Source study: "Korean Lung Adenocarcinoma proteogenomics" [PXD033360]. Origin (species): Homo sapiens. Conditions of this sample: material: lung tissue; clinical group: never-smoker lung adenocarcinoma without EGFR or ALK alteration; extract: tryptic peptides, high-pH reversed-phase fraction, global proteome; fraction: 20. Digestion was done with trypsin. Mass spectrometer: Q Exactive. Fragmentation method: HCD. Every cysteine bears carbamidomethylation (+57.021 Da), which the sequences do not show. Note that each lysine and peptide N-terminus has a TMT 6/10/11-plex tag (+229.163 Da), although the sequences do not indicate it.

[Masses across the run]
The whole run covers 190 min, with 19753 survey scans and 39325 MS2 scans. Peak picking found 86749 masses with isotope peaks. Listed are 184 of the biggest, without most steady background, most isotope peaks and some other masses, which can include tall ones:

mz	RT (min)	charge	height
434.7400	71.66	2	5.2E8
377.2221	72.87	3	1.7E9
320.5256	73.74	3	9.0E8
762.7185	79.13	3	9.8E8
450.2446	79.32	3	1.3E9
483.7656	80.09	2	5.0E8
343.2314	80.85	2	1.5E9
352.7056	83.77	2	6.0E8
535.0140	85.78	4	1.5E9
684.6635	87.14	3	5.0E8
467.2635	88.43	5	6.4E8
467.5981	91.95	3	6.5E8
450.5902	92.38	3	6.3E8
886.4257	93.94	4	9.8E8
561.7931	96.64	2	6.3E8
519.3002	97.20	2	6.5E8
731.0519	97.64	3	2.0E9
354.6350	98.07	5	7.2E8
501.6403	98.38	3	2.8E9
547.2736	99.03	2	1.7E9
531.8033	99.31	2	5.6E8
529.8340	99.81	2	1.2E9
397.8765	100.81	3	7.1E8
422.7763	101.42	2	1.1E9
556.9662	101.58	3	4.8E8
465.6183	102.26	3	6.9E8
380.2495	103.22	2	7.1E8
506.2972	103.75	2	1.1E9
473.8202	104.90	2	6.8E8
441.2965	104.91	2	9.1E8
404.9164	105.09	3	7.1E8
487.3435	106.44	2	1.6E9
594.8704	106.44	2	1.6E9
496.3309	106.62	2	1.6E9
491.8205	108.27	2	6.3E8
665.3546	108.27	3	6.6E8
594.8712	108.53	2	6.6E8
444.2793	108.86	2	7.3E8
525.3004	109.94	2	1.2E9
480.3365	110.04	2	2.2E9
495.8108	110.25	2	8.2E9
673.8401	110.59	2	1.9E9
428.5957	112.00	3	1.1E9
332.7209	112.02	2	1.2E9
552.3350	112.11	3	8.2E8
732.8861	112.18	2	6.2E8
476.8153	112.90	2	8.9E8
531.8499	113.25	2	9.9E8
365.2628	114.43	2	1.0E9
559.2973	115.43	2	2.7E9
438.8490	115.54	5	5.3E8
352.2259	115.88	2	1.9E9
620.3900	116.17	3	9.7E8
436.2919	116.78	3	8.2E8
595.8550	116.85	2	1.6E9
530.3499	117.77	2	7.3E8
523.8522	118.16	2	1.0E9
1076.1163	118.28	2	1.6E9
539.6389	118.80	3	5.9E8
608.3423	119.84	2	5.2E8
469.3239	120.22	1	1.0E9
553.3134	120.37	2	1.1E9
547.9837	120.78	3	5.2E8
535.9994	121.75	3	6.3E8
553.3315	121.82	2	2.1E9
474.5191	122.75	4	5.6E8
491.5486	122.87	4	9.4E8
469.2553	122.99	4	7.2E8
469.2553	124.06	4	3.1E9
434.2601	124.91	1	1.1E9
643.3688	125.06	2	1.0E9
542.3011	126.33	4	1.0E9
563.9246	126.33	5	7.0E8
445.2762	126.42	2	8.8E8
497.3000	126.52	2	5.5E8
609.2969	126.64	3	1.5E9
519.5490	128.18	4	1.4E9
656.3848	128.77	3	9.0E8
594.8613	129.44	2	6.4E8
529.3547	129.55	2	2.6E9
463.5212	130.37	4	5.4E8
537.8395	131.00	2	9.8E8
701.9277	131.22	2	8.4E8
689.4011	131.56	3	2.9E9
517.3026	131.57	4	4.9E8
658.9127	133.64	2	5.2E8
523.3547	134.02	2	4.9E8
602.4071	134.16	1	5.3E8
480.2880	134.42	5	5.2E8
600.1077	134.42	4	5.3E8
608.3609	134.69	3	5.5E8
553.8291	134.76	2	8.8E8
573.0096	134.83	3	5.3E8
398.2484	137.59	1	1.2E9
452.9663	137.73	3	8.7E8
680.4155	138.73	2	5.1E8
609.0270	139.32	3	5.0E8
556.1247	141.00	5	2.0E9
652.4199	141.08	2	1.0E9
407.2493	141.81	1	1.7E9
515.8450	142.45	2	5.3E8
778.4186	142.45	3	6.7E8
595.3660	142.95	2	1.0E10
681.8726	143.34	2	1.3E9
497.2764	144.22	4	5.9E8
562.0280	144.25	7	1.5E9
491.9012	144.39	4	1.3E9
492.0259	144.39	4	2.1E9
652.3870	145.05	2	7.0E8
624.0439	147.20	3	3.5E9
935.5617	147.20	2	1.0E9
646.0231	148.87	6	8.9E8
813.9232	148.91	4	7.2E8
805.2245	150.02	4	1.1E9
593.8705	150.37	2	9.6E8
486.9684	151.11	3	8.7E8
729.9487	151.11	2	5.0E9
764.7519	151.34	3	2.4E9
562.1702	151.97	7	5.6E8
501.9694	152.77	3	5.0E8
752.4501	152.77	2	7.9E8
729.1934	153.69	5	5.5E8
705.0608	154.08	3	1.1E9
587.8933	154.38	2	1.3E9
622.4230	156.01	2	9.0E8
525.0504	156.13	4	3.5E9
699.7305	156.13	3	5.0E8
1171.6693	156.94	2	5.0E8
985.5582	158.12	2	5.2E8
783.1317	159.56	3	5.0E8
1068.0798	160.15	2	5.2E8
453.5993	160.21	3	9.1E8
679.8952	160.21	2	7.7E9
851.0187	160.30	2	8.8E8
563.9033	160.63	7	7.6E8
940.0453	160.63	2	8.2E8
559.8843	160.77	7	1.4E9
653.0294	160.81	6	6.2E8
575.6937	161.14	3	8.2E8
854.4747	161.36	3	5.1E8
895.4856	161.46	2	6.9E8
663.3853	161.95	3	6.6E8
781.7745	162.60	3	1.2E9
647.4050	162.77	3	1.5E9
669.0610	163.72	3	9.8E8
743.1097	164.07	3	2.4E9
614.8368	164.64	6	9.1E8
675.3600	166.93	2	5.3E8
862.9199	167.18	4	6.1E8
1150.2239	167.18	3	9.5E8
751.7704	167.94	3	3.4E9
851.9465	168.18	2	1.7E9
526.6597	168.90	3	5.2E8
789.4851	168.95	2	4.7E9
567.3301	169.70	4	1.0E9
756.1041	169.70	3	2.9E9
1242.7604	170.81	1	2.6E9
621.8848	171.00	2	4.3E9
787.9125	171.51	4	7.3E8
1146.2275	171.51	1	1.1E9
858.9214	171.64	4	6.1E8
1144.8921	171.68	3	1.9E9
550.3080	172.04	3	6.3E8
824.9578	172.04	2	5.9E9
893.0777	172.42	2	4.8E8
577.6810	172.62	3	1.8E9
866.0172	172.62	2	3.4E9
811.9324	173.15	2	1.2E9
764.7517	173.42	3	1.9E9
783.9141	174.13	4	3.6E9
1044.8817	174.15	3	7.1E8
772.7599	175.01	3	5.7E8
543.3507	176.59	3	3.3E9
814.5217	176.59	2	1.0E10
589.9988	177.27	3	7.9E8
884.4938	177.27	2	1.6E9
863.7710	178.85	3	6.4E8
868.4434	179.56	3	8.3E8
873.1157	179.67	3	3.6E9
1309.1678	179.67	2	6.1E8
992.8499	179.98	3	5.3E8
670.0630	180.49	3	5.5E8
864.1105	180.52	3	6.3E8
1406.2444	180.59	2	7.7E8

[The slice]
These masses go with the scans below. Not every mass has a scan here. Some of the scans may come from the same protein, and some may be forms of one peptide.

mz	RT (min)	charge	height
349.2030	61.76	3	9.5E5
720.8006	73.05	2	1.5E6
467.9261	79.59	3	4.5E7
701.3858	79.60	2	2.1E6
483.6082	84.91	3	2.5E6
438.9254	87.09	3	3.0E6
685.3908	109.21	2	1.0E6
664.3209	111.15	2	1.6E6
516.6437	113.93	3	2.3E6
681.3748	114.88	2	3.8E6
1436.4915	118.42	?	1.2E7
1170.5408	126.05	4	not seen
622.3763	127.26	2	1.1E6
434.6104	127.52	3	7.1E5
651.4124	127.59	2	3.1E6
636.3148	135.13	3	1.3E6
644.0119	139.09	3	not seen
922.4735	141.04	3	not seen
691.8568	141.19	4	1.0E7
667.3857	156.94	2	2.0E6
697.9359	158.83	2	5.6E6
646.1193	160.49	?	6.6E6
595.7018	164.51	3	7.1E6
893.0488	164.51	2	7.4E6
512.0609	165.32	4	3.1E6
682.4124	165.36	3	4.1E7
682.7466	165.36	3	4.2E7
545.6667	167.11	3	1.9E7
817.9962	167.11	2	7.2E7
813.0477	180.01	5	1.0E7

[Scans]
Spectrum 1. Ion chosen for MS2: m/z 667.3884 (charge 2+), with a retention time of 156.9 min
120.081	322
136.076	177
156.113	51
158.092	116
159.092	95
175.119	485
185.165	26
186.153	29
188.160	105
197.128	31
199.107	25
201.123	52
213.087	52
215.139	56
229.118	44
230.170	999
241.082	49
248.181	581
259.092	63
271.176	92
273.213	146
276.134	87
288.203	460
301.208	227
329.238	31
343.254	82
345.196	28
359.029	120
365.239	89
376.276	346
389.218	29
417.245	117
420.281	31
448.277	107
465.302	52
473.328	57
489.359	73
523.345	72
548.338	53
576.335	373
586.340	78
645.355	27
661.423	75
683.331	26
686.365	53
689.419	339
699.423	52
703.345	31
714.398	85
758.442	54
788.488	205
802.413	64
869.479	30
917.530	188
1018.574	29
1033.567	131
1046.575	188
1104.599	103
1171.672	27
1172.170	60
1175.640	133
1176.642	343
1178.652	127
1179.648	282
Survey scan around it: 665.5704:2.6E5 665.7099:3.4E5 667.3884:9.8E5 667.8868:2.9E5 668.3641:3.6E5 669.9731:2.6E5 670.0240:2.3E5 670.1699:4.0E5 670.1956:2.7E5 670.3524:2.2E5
Interpretation: AFQLVEEIR
Match confidence: firm, 99%
From: Sterol regulatory element-binding protein cleavage-activating protein (SCAP, Q12770)
Marked peaks:
mz,ion
120.081,imm(F)
158.092,y(1)-NH3
175.119,y(1)
201.123,int VE-CO
229.118,int VE
230.170,cleaved tag
241.082,int EE-H2O
259.092,int EE
271.176,y(2)-NH3
273.213,a(1)
276.134,int FQ
288.203,y(2)
301.208,b(1)
389.218,int FQL
417.245,y(3)
420.281,a(2)
448.277,b(2)
548.338,a(3)
576.335,b(3)
645.355,y(5)
661.423,a(4)
689.419,b(4)
758.442,y(6)
788.488,b(5)
869.479,y(7)-NH3
917.530,b(6)
1018.574,a(7)
1033.567,y(8)
1046.575,b(7)

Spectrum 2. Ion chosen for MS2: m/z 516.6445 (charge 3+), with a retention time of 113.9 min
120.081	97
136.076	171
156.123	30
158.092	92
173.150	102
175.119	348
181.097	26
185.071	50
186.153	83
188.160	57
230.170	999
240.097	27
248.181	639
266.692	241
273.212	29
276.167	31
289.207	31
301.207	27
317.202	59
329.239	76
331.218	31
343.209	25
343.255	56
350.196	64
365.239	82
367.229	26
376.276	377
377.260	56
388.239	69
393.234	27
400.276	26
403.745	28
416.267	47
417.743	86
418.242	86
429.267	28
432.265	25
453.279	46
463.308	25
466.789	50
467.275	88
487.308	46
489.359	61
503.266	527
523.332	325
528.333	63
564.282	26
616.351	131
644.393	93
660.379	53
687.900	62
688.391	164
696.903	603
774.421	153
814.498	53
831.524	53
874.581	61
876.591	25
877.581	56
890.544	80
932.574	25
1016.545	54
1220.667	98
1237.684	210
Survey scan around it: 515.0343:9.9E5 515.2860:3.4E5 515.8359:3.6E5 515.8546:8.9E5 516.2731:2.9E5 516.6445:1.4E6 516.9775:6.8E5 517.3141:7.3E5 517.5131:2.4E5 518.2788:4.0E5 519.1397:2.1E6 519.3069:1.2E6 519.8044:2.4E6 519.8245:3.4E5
Interpretation: SADLTGLEKR
Match confidence: firm, 99%
From: Laminin subunit beta-3 (LAMB3, Q13751)
Marked peaks:
mz,ion
158.092,y(1)-NH3
175.119,y(1)
230.170,cleaved tag
266.692,y(2)^2
289.207,a(1)
317.202,b(1)
388.239,b(2)
416.267,y(5)^2
466.789,y(6)^2
503.266,b(3)
523.332,y(7)^2
616.351,b(4)
644.393,y(3)-NH3
774.421,b(6)
814.498,y(5)-NH3
831.524,y(5)
932.574,y(6)
1016.545,b(8)

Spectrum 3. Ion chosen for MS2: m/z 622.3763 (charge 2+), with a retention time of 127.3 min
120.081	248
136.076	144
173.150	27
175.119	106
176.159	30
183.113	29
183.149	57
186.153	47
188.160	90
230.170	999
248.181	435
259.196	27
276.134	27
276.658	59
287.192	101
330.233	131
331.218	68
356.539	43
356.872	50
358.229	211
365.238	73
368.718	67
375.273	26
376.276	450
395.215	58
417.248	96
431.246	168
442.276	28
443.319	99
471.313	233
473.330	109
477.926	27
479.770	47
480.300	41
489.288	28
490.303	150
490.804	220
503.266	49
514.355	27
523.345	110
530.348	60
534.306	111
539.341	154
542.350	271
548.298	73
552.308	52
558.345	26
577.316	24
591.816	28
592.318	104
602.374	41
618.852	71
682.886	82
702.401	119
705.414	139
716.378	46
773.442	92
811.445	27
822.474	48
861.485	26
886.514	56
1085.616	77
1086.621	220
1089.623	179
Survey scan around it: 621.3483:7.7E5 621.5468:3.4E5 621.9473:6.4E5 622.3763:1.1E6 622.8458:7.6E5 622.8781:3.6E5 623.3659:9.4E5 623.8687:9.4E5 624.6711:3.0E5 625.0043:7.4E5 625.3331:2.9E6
Interpretation: GALAYYK
Match confidence: firm, 99%
From: RNA polymerase-associated protein CTR9 homolog (CTR9, Q6PD62)
Marked peaks:
mz,ion
136.076,imm(Y)
230.170,cleaved tag
259.196,a(1)
287.192,b(1)
330.233,a(2)
358.229,b(2)
376.276,y(1)
443.319,a(3)
471.313,b(3)
514.355,a(4)
539.341,y(2)
542.350,b(4)
702.401,y(3)
705.414,b(5)
773.442,y(4)

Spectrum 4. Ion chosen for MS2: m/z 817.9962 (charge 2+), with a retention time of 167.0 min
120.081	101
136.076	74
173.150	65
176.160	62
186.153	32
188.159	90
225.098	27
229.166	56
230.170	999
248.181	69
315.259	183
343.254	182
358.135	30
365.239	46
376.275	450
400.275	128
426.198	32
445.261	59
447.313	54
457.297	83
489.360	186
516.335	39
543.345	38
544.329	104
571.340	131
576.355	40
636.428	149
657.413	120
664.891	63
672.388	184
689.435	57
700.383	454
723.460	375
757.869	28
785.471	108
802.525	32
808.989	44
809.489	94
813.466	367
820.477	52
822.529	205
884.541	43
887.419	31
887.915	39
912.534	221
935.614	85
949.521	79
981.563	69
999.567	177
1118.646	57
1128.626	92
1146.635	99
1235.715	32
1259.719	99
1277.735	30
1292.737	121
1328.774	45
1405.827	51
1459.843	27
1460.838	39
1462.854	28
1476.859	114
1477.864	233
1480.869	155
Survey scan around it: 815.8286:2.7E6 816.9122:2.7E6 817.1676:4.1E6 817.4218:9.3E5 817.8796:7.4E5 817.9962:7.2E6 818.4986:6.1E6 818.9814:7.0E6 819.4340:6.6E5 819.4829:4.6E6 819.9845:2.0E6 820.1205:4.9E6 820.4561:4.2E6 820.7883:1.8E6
Interpretation: LGGNEIVSFLK
Match confidence: firm, 99%
From: Dolichol-phosphate mannosyltransferase subunit 1 (DPM1, O60762)
Marked peaks:
mz,ion
120.081,imm(F)
230.170,cleaved tag
315.259,a(1)
343.254,b(1)
358.135,int GGNE
376.275,y(1)
400.275,b(2)
457.297,b(3)
489.360,y(2)
543.345,a(4)
571.340,b(4)
636.428,y(3)
672.388,a(5)
700.383,b(5)
723.460,y(4)
785.471,a(6)
808.989,prec-H2O^2
809.489,prec-NH3^2
813.466,b(6)
822.529,y(5)
884.541,a(7)
912.534,b(7)
935.614,y(6)
981.563,b(8)-H2O
999.567,b(8)
1118.646,a(9)
1128.626,b(9)-H2O
1146.635,b(9)
1235.715,y(9)
1259.719,b(10)
1292.737,y(10)

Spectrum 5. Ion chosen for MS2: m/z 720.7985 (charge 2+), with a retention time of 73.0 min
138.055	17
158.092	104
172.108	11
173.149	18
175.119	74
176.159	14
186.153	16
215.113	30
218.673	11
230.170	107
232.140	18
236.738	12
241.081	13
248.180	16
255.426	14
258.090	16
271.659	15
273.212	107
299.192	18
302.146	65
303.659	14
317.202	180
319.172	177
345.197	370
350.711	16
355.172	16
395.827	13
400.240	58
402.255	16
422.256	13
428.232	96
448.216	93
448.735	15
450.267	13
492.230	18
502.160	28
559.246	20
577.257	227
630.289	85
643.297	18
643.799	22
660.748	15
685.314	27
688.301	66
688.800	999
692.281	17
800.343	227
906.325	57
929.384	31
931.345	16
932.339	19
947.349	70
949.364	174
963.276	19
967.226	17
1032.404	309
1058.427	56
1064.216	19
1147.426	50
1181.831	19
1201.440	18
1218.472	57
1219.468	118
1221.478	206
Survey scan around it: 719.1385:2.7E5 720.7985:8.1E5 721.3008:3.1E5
Interpretation: DM[+15.9949]PCDEESGR
Match confidence: firm, 99%
From: Laminin subunit beta-3 (LAMB3, Q13751)
Marked peaks:
mz,ion
158.092,y(1)-NH3
175.119,y(1)
215.113,y(2)-NH3
230.170,cleaved tag
232.140,y(2)
302.146,y(3)-NH3
317.202,a(1)
319.172,y(3)
345.197,b(1)
428.232,b(2)-CH4SO
448.216,y(4)
492.230,b(2)
502.160,int PCDE
559.246,y(5)-H2O
577.257,y(5)
685.314,b(4)-CH4SO
688.800,prec-CH4SO^2
692.281,y(6)
800.343,b(5)-CH4SO
929.384,b(6)-CH4SO
932.339,y(8)-NH3
949.364,y(8)
1032.404,y(9)-CH4SO
1058.427,b(7)-CH4SO

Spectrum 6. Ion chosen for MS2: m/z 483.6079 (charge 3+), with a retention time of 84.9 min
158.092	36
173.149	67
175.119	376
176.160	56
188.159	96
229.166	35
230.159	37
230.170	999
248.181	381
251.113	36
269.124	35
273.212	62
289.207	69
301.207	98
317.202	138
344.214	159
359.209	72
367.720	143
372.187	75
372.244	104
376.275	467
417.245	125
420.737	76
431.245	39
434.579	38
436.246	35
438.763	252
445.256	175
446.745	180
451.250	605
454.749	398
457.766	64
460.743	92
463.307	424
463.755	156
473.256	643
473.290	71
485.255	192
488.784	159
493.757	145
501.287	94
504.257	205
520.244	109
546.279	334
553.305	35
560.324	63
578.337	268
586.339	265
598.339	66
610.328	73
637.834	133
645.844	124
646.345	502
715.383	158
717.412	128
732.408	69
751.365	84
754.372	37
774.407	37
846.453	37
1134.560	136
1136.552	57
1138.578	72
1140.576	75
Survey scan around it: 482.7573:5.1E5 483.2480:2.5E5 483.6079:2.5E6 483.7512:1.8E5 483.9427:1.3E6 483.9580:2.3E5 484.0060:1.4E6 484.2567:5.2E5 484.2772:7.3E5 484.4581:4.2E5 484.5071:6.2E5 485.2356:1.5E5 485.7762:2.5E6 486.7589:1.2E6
Interpretation: NELERDSK
Match confidence: firm, 99%
From: Sorting nexin-12 (SNX12, Q9UMY4)
Marked peaks:
mz,ion
230.170,cleaved tag
344.214,b(1)
359.209,y(4)-NH3^2
367.720,y(4)^2
376.275,y(1)
436.246,b(5)^2
445.256,a(2)
463.307,y(2)
473.256,b(2)
488.784,y(6)^2
493.757,b(6)^2
553.305,y(7)^2
560.324,y(3)-H2O
578.337,y(3)
586.339,b(3)
715.383,b(4)
717.412,y(4)-NH3
846.453,y(5)-NH3

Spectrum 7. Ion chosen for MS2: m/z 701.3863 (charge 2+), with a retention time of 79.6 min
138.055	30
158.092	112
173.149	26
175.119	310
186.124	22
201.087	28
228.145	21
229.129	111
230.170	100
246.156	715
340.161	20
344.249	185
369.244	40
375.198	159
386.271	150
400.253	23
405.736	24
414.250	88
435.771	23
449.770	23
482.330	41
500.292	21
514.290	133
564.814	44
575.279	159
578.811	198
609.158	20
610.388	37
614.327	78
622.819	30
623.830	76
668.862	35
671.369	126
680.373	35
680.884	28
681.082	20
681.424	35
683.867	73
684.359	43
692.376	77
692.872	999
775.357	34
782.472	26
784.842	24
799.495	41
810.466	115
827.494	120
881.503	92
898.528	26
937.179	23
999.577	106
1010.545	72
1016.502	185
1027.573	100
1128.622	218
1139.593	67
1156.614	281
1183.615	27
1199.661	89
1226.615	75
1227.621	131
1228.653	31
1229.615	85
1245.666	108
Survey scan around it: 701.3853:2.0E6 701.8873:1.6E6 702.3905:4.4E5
Interpretation: RLQAEAEEAR
Match confidence: firm, 99%
From: Laminin subunit beta-3 (LAMB3, Q13751)
Marked peaks:
mz,ion
158.092,y(1)-NH3
175.119,y(1)
201.087,int AE
228.145,y(2)-H2O
229.129,y(2)-NH3
230.170,cleaved tag
246.156,y(2)
375.198,y(3)
386.271,b(1)
405.736,b(5)-NH3^2
414.250,b(5)^2
449.770,b(6)^2
482.330,b(2)-NH3
514.290,b(7)^2
575.279,y(5)
578.811,b(8)^2
610.388,b(3)-NH3
614.327,b(9)^2
681.424,b(4)-NH3
692.376,prec-H2O^2
692.872,prec-NH3^2
775.357,y(7)
799.495,a(5)
810.466,b(5)-NH3
827.494,b(5)
881.503,b(6)-NH3
898.528,b(6)
999.577,a(7)
1010.545,b(7)-NH3
1016.502,y(9)
1027.573,b(7)
1128.622,a(8)
1139.593,b(8)-NH3
1156.614,b(8)

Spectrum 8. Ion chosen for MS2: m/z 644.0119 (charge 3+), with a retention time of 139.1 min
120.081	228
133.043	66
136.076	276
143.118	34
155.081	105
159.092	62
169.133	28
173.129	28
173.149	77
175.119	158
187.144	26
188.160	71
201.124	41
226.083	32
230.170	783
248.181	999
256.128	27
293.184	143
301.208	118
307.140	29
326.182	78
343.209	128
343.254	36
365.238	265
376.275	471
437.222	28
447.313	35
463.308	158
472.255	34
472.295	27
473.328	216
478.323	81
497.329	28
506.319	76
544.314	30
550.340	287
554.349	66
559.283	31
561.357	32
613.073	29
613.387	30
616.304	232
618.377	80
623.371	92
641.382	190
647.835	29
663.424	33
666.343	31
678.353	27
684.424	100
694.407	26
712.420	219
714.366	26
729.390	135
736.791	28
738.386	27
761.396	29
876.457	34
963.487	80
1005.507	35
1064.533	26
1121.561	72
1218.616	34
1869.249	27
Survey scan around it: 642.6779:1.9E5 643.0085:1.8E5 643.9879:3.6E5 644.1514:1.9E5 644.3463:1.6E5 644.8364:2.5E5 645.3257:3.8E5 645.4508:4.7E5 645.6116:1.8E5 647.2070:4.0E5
Interpretation: APVGSAPGTSFLGSEPAR
Match confidence: firm, 99%
From: Phytanoyl-CoA dioxygenase domain-containing protein 1 (PHYHD1, Q5SRE7)
Marked peaks:
mz,ion
120.081,imm(F)
175.119,y(1)
230.170,cleaved tag
256.128,int SAP
301.208,b(1)
326.182,y(3)-NH3
343.209,y(3)
472.255,y(4)
497.329,b(3)
554.349,b(4)
559.283,y(5)
613.387,a(5)
616.304,y(6)
623.371,b(5)-H2O
641.382,b(5)
684.424,a(6)
694.407,b(6)-H2O
712.420,b(6)
729.390,y(7)
876.457,y(8)
963.487,y(9)
1064.533,y(10)
1121.561,y(11)
1218.616,y(12)

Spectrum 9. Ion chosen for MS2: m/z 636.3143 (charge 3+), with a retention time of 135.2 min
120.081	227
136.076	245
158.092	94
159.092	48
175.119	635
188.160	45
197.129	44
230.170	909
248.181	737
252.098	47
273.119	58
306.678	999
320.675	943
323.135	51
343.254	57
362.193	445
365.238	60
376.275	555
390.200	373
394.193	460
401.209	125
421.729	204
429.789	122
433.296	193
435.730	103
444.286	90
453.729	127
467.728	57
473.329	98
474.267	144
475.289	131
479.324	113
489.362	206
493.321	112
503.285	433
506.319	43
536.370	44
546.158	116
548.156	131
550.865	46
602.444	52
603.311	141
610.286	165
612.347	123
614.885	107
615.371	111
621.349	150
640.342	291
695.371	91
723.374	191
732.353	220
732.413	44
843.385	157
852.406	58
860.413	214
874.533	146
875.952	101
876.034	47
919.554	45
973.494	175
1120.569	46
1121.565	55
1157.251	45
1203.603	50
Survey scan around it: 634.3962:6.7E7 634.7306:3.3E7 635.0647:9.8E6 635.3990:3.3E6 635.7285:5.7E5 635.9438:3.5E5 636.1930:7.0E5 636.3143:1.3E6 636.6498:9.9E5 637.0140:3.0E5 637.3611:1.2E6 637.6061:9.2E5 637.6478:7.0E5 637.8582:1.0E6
Interpretation: CLHM[+15.9949]FLQEEAIDR
Match confidence: firm, 99%
From: Sorting nexin-12 (SNX12, Q9UMY4)
Marked peaks:
mz,ion
120.081,imm(F)
158.092,y(1)-NH3
175.119,y(1)
230.170,cleaved tag
273.119,y(2)-NH3
320.675,b(3)^2
390.200,b(1)
394.193,b(4)^2
467.728,b(5)^2
474.267,y(4)
475.289,a(2)
503.285,b(2)
603.311,y(5)
612.347,a(3)
640.342,b(3)
732.353,y(6)
843.385,y(7)-NH3
860.413,y(7)
973.494,y(8)
1120.569,y(9)
1121.565,y(9) M+1
1203.603,y(10)-CH4SO

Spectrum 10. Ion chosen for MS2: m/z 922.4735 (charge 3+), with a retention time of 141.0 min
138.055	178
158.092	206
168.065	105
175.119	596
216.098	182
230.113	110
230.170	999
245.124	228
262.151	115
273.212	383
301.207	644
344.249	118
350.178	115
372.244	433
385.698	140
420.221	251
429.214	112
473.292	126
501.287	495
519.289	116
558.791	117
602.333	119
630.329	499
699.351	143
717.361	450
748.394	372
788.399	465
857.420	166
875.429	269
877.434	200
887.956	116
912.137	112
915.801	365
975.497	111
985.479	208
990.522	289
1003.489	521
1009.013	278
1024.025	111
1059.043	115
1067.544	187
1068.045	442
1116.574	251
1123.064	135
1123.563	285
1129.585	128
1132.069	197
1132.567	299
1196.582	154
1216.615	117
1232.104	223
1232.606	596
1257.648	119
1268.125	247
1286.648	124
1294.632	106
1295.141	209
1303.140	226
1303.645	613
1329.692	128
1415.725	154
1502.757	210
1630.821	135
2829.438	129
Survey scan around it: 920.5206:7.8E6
Interpretation: AAEESASQIQSSAQRLETQVSASR via the M+2 peak
Match confidence: firm, 99%
From: Laminin subunit beta-3 (LAMB3, Q13751)
Marked peaks:
mz,ion
158.092,y(1)-NH3
175.119,y(1)
216.098,int SQ
230.113,int TQ
230.170,cleaved tag
245.124,y(2)-NH3
262.151,y(2)
273.212,a(1)
301.207,b(1)
344.249,a(2)
372.244,b(2)
420.221,y(4)
473.292,a(3)
501.287,b(3)
519.289,y(5)
602.333,a(4)
630.329,b(4)
699.351,b(5)-H2O
717.361,b(5)
748.394,y(7)
788.399,b(6)
857.420,b(7)-H2O
875.429,b(7)
877.434,y(8)
915.801,prec-H2O^3
975.497,a(8)
985.479,b(8)-H2O
990.522,y(9)
1003.489,b(8)
1024.025,y(19)^2
1059.043,b(18)^2
1067.544,y(20)^2
1068.045,y(20)^2 M+1
1116.574,b(9)
1123.064,b(19)^2
1123.563,y(21)-NH3^2
1132.069,y(21)^2
1132.567,y(21)^2 M+1
1196.582,y(22)^2
1232.104,y(23)^2
1232.606,y(23)^2 M+1
1257.648,y(11)-NH3
1286.648,b(23)-NH3^2
1295.141,b(23)^2
1415.725,y(13)-NH3
1502.757,y(14)-NH3
1630.821,y(15)-NH3

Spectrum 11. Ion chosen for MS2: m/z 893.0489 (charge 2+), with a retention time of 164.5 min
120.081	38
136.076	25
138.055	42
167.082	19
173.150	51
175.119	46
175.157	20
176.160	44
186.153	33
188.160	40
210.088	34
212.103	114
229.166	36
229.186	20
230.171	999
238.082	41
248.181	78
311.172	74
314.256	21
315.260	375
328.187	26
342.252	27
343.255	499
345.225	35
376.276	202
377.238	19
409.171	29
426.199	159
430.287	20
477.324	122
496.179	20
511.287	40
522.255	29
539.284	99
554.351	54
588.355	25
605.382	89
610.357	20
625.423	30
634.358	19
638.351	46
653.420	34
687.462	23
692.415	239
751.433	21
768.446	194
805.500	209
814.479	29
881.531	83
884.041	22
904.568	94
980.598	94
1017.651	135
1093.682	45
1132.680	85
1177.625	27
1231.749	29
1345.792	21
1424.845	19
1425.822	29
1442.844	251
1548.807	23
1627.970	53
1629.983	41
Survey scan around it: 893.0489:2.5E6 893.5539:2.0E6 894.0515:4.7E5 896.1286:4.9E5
Interpretation: LPNVDLVLSQTK
Match confidence: firm, 99%
From: Laminin subunit beta-3 (LAMB3, Q13751)
Marked peaks:
mz,ion
212.103,int PN
230.171,cleaved tag
311.172,int PNV
315.260,a(1)
328.187,int VDL
343.255,b(1)
376.276,y(1)
426.199,int PNVD
477.324,y(2)
539.284,int PNVDL
554.351,b(3)
588.355,y(3)-NH3
605.382,y(3)
625.423,a(4)
638.351,int PNVDLV
653.420,b(4)
692.415,y(4)
768.446,b(5)
805.500,y(5)
881.531,b(6)
884.041,prec-H2O^2
904.568,y(6)
980.598,b(7)
1017.651,y(7)
1093.682,b(8)
1132.680,y(8)
1231.749,y(9)
1345.792,y(10)
1424.845,y(11)-H2O
1425.822,y(11)-NH3
1442.844,y(11)

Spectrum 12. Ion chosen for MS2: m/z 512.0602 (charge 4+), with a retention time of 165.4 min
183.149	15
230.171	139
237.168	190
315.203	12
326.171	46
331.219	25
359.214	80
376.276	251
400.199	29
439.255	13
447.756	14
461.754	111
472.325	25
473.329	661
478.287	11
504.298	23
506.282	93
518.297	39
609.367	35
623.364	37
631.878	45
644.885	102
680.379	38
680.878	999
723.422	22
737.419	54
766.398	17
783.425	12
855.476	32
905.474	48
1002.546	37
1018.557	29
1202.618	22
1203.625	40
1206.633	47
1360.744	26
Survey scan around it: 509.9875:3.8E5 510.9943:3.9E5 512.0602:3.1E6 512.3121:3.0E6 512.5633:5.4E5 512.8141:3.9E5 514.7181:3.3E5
Interpretation: EFPYRIPLDLVPK
Match confidence: firm, 99%
From: Complement C5 (C5, P01031)
Marked peaks:
mz,ion
230.171,cleaved tag
237.168,y(2)^2
326.171,int PLD
331.219,a(1)
359.214,b(1)
376.276,y(1)
439.255,int IPLD
461.754,b(5)^2
473.329,y(2)
478.287,a(2)
506.282,b(2)
518.297,b(6)^2
623.364,b(8)^2
680.878,b(9)^2
737.419,b(10)^2
766.398,b(4)
905.474,b(5)-NH3
1018.557,b(6)-NH3
1360.744,b(9)

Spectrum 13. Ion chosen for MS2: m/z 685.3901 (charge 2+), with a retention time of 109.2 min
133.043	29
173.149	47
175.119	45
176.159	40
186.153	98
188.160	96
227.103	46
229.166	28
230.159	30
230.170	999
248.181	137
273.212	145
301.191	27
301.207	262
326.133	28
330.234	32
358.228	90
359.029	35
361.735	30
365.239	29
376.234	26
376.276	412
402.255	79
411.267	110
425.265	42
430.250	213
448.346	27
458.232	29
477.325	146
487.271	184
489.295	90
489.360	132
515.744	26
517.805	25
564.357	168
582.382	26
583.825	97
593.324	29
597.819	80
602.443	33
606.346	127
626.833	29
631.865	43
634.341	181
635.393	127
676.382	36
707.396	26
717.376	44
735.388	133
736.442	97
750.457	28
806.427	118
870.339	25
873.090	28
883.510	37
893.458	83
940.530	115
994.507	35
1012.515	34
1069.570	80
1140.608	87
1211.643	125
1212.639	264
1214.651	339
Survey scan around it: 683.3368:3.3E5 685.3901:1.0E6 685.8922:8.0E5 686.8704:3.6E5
Interpretation: AEGFTASTK
Match confidence: firm, 99%
From: Inactive carboxypeptidase-like protein X2 (CPXM2, Q8N436)
Marked peaks:
mz,ion
230.170,cleaved tag
273.212,a(1)
301.207,b(1)
376.276,y(1)
402.255,a(2)
430.250,b(2)
477.325,y(2)
487.271,b(3)
564.357,y(3)
606.346,a(4)
634.341,b(4)
635.393,y(4)
676.382,prec-H2O^2
707.396,a(5)
717.376,b(5)-H2O
735.388,b(5)
736.442,y(5)
806.427,b(6)
883.510,y(6)
893.458,b(7)
940.530,y(7)
994.507,b(8)
1069.570,y(8)

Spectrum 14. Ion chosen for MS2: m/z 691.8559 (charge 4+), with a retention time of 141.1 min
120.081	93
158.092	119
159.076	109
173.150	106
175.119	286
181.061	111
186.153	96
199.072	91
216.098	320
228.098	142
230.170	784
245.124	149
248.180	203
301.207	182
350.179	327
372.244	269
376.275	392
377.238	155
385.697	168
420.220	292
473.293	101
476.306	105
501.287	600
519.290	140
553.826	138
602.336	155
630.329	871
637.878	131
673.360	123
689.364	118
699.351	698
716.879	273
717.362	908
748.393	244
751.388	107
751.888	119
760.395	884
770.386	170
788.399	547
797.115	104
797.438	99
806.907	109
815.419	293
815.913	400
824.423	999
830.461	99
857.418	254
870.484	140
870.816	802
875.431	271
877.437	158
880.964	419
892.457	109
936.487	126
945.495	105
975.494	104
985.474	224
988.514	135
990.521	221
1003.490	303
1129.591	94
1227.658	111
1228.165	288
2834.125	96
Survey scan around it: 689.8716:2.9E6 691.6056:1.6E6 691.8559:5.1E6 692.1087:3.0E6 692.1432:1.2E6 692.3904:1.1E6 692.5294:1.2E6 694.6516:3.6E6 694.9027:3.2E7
Interpretation: AAEESASQIQSSAQRLETQVSASR via the M+1 peak
Match confidence: firm, 99%
From: Laminin subunit beta-3 (LAMB3, Q13751)
Marked peaks:
mz,ion
158.092,y(1)-NH3
159.076,int SA
175.119,y(1)
216.098,int SQ
230.170,cleaved tag
245.124,y(2)-NH3
301.207,b(1)
372.244,b(2)
420.220,y(4)
473.293,a(3)
501.287,b(3)
519.290,y(5)
602.336,a(4)
630.329,b(4)
673.360,y(12)^2
689.364,a(5)
699.351,b(5)-H2O
716.879,y(13)^2
717.362,b(5)
748.393,y(7)
751.388,y(14)-H2O^2
751.888,y(14)-NH3^2
760.395,y(14)^2
770.386,b(6)-H2O
788.399,b(6)
815.419,y(15)-H2O^2
815.913,y(15)-NH3^2
824.423,y(15)^2
857.418,b(7)-H2O
875.431,b(7)
877.437,y(8)
880.964,y(16)^2
936.487,y(17)-NH3^2
975.494,a(8)
985.474,b(8)-H2O
988.514,y(18)^2
990.521,y(9)
1003.490,b(8)
1129.591,y(10)-NH3

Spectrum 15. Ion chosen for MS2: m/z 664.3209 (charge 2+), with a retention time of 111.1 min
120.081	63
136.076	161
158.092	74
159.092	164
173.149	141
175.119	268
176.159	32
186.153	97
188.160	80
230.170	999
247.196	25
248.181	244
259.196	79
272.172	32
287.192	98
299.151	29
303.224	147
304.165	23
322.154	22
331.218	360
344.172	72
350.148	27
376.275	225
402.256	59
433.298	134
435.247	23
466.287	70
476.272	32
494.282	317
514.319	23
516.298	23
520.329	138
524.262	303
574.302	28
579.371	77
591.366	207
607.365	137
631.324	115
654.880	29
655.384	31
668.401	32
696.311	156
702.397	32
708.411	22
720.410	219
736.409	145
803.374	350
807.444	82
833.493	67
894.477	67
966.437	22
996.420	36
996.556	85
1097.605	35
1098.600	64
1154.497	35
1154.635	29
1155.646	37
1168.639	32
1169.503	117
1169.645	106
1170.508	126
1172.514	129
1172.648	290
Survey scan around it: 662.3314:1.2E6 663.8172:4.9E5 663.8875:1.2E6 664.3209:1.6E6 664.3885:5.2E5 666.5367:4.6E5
Interpretation: TANDGDYWR via the M+1 peak
Match confidence: firm, 99%
From: Inactive carboxypeptidase-like protein X2 (CPXM2, Q8N436)
Marked peaks:
mz,ion
136.076,imm(Y)
158.092,y(1)-NH3
159.092,imm(W)
175.119,y(1)
230.170,cleaved tag
303.224,a(1)
331.218,b(1)
344.172,y(2)-NH3
402.256,b(2)
516.298,b(3)
524.262,y(3)
631.324,b(4)
696.311,y(5)
803.374,b(6)
966.437,b(7)
996.420,y(8)

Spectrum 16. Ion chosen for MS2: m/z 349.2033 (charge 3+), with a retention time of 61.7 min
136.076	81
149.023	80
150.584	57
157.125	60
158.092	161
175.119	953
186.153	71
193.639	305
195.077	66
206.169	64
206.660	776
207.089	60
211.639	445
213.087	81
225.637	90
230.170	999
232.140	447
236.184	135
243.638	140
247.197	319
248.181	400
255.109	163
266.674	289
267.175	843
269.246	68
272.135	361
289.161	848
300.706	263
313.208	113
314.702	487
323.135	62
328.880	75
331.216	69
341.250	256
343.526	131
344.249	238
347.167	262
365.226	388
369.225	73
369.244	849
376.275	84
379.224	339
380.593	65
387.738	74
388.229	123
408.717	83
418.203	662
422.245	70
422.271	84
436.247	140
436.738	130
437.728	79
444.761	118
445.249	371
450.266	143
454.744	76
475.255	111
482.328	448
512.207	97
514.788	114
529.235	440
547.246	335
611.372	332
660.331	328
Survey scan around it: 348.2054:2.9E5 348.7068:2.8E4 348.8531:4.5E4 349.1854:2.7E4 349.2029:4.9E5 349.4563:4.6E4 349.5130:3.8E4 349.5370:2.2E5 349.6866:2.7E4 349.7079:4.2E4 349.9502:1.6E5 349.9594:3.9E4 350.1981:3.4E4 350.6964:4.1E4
Interpretation: RLEGEGR
Match confidence: good, 85%
Alternatives: RLEEGGR, speculative, 10%
The peaks leave doubt about the order of one residue pair.
From: Isoform 1 of Leucine-rich repeat-containing G-protein coupled receptor 6 (LGR6, Q9HBX8-1)
Marked peaks, assuming the first:
mz,ion
158.092,y(1)-NH3
175.119,y(1)
193.639,b(1)^2
230.170,cleaved tag
232.140,y(2)
314.702,b(3)^2
343.526,prec-NH3^3
418.203,y(4)
436.247,b(6)^2
482.328,b(2)-NH3
529.235,y(5)-H2O
547.246,y(5)
611.372,b(3)-NH3
660.331,y(6)

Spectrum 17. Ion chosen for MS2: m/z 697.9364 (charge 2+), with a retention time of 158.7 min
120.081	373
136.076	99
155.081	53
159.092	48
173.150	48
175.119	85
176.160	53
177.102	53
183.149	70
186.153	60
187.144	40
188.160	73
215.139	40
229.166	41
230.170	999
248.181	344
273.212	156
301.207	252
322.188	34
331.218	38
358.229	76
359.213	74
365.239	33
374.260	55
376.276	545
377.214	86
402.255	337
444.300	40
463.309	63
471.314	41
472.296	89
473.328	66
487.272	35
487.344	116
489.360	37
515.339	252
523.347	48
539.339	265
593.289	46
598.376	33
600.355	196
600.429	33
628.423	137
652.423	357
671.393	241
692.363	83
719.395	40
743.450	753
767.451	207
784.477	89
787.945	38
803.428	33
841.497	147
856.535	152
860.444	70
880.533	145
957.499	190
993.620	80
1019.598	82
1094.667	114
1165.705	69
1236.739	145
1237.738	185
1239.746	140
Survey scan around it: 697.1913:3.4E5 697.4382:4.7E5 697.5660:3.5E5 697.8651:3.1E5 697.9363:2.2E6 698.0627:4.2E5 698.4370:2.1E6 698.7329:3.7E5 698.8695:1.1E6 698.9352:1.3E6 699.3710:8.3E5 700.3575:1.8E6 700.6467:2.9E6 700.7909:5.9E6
Interpretation: ATLLDIYK
Match confidence: firm, 99%
From: Complement C5 (C5, P01031)
Marked peaks:
mz,ion
136.076,imm(Y)
187.144,int TL-CO
215.139,int TL
230.170,cleaved tag
273.212,a(1)
301.207,b(1)
374.260,a(2)
376.276,y(1)
402.255,b(2)
487.344,a(3)
515.339,b(3)
539.339,y(2)
600.429,a(4)
628.423,b(4)
652.423,y(3)
743.450,b(5)
767.451,y(4)
856.535,b(6)
880.533,y(5)
993.620,y(6)
1019.598,b(7)
1094.667,y(7)

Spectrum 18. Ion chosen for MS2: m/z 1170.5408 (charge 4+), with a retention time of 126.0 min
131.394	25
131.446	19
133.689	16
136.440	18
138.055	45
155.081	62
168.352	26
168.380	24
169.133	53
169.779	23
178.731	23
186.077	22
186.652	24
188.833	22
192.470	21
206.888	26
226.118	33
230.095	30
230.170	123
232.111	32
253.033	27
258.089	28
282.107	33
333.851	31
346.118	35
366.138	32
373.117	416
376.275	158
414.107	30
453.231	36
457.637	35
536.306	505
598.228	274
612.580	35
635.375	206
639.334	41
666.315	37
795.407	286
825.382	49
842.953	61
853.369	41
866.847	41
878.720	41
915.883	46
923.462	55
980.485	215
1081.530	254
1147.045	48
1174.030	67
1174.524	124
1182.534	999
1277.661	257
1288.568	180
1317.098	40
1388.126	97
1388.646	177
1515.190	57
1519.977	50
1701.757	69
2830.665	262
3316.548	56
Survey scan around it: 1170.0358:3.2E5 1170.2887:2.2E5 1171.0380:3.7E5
Interpretation: NRRPGASIQETCISCECDPDGAVPGAPCDPVTGQCVCK via the M+2 peak
Match confidence: good, 90%
From: Laminin subunit beta-3 (LAMB3, Q13751)
Marked peaks:
mz,ion
155.081,int PG
226.118,int PGA
230.095,int PC-CO
230.170,cleaved tag
258.089,int PC
346.118,int GQC
373.117,int CDP
376.275,y(1)
536.306,y(2)
598.228,int PGAPCD
635.375,y(3)
639.334,y(9)^2
795.407,y(4)
825.382,y(12)^2
923.462,y(5)
980.485,y(6)
1081.530,y(7)
1174.030,b(18)-NH3^2
1174.524,b(18)-NH3^2 M+1
1182.534,b(18)^2
1277.661,y(9)
1288.568,b(20)^2
1317.098,b(21)^2

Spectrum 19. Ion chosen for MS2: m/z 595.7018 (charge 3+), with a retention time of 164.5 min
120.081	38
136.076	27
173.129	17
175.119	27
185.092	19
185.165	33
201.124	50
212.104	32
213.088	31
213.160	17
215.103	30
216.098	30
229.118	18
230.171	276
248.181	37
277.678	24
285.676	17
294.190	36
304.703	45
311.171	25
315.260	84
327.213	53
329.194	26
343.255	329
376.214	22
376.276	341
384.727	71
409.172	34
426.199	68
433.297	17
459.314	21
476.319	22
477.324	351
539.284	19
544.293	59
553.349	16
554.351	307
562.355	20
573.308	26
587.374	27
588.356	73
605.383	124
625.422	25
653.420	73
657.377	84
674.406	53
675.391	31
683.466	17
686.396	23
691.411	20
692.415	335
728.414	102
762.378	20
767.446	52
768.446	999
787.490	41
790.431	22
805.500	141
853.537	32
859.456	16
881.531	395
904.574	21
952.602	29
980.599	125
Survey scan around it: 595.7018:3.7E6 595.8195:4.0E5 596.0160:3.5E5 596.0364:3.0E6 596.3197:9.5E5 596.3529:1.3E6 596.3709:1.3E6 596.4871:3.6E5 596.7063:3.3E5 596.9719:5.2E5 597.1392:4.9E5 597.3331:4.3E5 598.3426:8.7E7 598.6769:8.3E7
The same neutral mass as scan 11, at another charge and at about the same time. The peaks in common include scan 11's b(6), b(7), y(1), y(2), y(3), y(4), y(5) and y(6).
Interpretation: LPNVDLVLSQTK
Match confidence: firm, 99%
From: Laminin subunit beta-3 (LAMB3, Q13751)
Marked peaks:
mz,ion
173.129,int LS-CO
185.165,int LV-CO
201.124,int LS
212.104,int PN
213.160,int LV
215.103,int VD
216.098,int SQ
229.118,int DL
230.171,cleaved tag
294.190,y(3)-H2O^2
311.171,int PNV
315.260,a(1)
343.255,b(1)
376.276,y(1)
426.199,int PNVD
459.314,y(2)-H2O
477.324,y(2)
539.284,int PNVDL
554.351,b(3)
587.374,y(3)-H2O
588.356,y(3)-NH3
605.383,y(3)
625.422,a(4)
653.420,b(4)
674.406,y(4)-H2O
675.391,y(4)-NH3
692.415,y(4)
768.446,b(5)
787.490,y(5)-H2O
805.500,y(5)
853.537,a(6)
881.531,b(6)
904.574,y(6)
952.602,a(7)
980.599,b(7)

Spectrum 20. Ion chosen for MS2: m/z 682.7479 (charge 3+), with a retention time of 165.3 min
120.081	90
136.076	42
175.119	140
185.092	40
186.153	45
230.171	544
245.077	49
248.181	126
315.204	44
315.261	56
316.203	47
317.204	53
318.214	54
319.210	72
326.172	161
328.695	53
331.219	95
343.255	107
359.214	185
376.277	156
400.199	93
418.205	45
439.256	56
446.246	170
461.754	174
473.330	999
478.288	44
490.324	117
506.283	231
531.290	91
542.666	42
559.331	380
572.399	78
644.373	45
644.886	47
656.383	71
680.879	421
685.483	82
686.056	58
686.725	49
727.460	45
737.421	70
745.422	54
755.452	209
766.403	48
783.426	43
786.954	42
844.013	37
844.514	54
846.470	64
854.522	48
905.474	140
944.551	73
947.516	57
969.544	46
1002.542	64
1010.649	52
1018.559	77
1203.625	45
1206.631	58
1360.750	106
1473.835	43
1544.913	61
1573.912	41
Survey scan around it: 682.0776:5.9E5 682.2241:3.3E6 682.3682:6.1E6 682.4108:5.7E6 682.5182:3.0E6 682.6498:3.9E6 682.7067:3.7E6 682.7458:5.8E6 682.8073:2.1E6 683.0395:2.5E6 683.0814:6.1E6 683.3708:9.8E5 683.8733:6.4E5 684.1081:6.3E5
Interpretation: EFPYRIPLDLVPK via the M+1 peak
Match confidence: firm, 99%
From: Complement C5 (C5, P01031)
Marked peaks:
mz,ion
120.081,imm(F)
136.076,imm(Y)
230.171,cleaved tag
326.172,int PLD
331.219,a(1)
359.214,b(1)
376.277,y(1)
439.256,int IPLD
461.754,b(5)^2
473.330,y(2)
478.288,a(2)
506.283,b(2)
572.399,y(3)
680.879,b(9)^2
685.483,y(4)
737.421,b(10)^2
766.403,b(4)
786.954,b(11)^2
844.013,y(12)^2
844.514,y(12)^2 M+1
905.474,b(5)-NH3
1010.649,y(7)
1018.559,b(6)-NH3
1360.750,b(9)
1473.835,b(10)

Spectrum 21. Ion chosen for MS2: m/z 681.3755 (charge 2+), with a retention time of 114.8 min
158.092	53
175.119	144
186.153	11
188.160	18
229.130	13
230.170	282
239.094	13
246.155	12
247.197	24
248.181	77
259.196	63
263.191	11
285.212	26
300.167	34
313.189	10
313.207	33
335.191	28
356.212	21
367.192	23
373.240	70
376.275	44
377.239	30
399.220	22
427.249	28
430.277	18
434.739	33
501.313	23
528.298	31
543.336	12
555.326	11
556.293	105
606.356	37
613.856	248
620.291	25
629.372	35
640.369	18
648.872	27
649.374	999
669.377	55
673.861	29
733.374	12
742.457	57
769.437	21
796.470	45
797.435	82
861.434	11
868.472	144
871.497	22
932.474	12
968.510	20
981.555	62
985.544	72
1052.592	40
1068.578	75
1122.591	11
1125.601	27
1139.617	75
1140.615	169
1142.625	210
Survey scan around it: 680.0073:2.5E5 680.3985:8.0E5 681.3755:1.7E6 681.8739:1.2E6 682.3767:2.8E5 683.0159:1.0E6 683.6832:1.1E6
Interpretation: M[+15.9949]NEIQAIAAR
Match confidence: good, 90%
From: Laminin subunit beta-3 (LAMB3, Q13751)
Marked peaks:
mz,ion
158.092,y(1)-NH3
175.119,y(1)
229.130,y(2)-NH3
230.170,cleaved tag
246.155,y(2)
300.167,y(3)-NH3
427.249,y(8)-H2O^2
430.277,y(4)
501.313,y(5)
556.293,b(3)-CH4SO
620.291,b(3)
629.372,y(6)
649.374,prec-CH4SO^2
669.377,b(4)-CH4SO
733.374,b(4)
742.457,y(7)
797.435,b(5)-CH4SO
861.434,b(5)
868.472,b(6)-CH4SO
871.497,y(8)
932.474,b(6)
968.510,y(9)-NH3
981.555,b(7)-CH4SO
985.544,y(9)
1052.592,b(8)-CH4SO

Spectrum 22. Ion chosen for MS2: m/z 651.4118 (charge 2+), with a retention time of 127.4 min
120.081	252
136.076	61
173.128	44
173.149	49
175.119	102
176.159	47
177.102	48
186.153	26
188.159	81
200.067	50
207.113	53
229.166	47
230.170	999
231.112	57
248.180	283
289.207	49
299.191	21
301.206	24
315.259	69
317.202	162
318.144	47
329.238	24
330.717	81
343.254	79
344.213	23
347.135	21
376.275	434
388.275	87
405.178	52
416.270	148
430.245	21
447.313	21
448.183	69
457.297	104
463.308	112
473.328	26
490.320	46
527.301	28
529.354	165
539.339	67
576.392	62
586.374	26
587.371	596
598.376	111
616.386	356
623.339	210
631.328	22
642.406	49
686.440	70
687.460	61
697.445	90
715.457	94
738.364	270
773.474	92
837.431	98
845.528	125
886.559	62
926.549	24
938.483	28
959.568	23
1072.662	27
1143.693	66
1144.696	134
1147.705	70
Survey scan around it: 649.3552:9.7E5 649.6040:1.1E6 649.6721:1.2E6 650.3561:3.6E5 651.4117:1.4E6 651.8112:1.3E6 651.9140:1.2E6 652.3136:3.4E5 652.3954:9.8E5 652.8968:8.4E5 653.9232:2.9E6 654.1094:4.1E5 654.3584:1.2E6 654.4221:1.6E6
Interpretation: SVLSVPNK
Match confidence: firm, 99%
From: Lysine-specific demethylase PHF2 (PHF2, O75151)
Marked peaks:
mz,ion
230.170,cleaved tag
289.207,a(1)
317.202,b(1)
376.275,y(1)
388.275,a(2)
416.270,b(2)
490.320,y(2)
529.354,b(3)
587.371,y(3)
598.376,b(4)-H2O
616.386,b(4)
642.406,prec-H2O^2
686.440,y(4)
687.460,a(5)
697.445,b(5)-H2O
715.457,b(5)
773.474,y(5)
886.559,y(6)
926.549,b(7)

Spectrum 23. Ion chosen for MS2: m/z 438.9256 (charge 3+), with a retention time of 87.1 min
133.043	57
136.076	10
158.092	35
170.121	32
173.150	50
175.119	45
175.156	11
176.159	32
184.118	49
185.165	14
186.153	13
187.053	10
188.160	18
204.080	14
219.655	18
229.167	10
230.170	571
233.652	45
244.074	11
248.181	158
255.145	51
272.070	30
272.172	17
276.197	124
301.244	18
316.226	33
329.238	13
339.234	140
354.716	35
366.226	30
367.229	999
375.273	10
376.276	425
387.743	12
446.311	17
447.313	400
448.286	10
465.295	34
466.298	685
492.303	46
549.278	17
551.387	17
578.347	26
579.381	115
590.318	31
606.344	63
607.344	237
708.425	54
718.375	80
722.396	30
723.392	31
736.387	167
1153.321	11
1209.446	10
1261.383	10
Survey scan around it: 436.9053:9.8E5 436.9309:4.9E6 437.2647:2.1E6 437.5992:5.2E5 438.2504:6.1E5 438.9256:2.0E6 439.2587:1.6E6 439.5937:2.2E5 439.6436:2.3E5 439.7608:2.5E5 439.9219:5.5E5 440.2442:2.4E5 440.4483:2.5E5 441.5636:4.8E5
Interpretation: HVIECAK
Match confidence: firm, 99%
From: DNA mismatch repair protein Msh2 (MSH2, P43246)
Marked peaks:
mz,ion
133.043,imm(C(cam))
184.118,b(1)^2
230.170,cleaved tag
233.652,b(2)^2
339.234,a(1)
354.716,b(4)^2
367.229,b(1)
376.276,y(1)
447.313,y(2)
448.286,b(2)-H2O
466.298,b(2)
551.387,a(3)
579.381,b(3)
590.318,y(3)-NH3
607.344,y(3)
708.425,b(4)
718.375,y(4)-H2O
736.387,y(4)

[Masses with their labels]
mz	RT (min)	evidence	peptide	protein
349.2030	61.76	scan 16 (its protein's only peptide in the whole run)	RLEGEGR	LGR6 (rests on one peptide)
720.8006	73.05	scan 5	DM[+15.9949]PCDEESGR	LAMB3
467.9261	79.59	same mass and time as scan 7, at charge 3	RLQAEAEEAR	LAMB3
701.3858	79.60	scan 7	RLQAEAEEAR	LAMB3
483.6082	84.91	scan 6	NELERDSK	SNX12
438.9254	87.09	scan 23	HVIECAK	MSH2
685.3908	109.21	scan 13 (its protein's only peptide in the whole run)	AEGFTASTK	CPXM2 (rests on one peptide)
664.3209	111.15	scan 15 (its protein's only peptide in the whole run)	TANDGDYWR via the M+1 peak	CPXM2 (rests on one peptide)
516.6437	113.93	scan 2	SADLTGLEKR	LAMB3
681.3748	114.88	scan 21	M[+15.9949]NEIQAIAAR	LAMB3
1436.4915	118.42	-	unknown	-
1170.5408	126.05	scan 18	NRRPGASIQETCISCECDPDGAVPGAPCDPVTGQCVCK via the M+2 peak	LAMB3
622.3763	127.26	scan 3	GALAYYK	CTR9
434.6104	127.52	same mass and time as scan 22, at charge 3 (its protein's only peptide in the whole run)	SVLSVPNK	PHF2 (rests on one peptide)
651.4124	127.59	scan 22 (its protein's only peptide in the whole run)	SVLSVPNK	PHF2 (rests on one peptide)
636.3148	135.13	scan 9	CLHM[+15.9949]FLQEEAIDR	SNX12
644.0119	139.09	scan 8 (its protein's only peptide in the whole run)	APVGSAPGTSFLGSEPAR	PHYHD1 (rests on one peptide)
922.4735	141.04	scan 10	AAEESASQIQSSAQRLETQVSASR via the M+2 peak	LAMB3
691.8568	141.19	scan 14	AAEESASQIQSSAQRLETQVSASR via the M+1 peak	LAMB3
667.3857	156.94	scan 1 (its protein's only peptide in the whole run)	AFQLVEEIR	SCAP (rests on one peptide)
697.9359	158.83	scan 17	ATLLDIYK	C5
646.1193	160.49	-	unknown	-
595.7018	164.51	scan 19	LPNVDLVLSQTK	LAMB3
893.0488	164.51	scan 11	LPNVDLVLSQTK	LAMB3
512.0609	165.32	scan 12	EFPYRIPLDLVPK	C5
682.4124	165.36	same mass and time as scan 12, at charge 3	EFPYRIPLDLVPK	C5
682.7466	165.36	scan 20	EFPYRIPLDLVPK via the M+1 peak	C5
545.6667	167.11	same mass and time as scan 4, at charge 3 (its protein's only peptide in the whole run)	LGGNEIVSFLK	DPM1 (rests on one peptide)
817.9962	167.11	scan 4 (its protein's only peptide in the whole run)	LGGNEIVSFLK	DPM1 (rests on one peptide)
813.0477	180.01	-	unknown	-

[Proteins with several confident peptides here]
- Scans 2, 5, 7, 10, 11, 14, 18, 19 and 21: 7 peptides of Laminin subunit beta-3 (LAMB3, Q13751). These scans cover residues 365-402, 441-450, 855-878, 932-953, 961-970 and 1144-1153 of its 1172 residues.
- Scans 6 and 9: 2 peptides of Sorting nexin-12 (SNX12, Q9UMY4). These scans cover residues 80-87 and 141-153 of its 162 residues.
- Scans 12, 17 and 20: 2 peptides of Complement C5 (C5, P01031). These scans cover residues 958-970 and 1579-1586 of its 1676 residues.
- Scans 13 and 15: 2 peptides of Inactive carboxypeptidase-like protein X2 (CPXM2, Q8N436). These scans cover residues 672-680 and 693-701 of its 756 residues.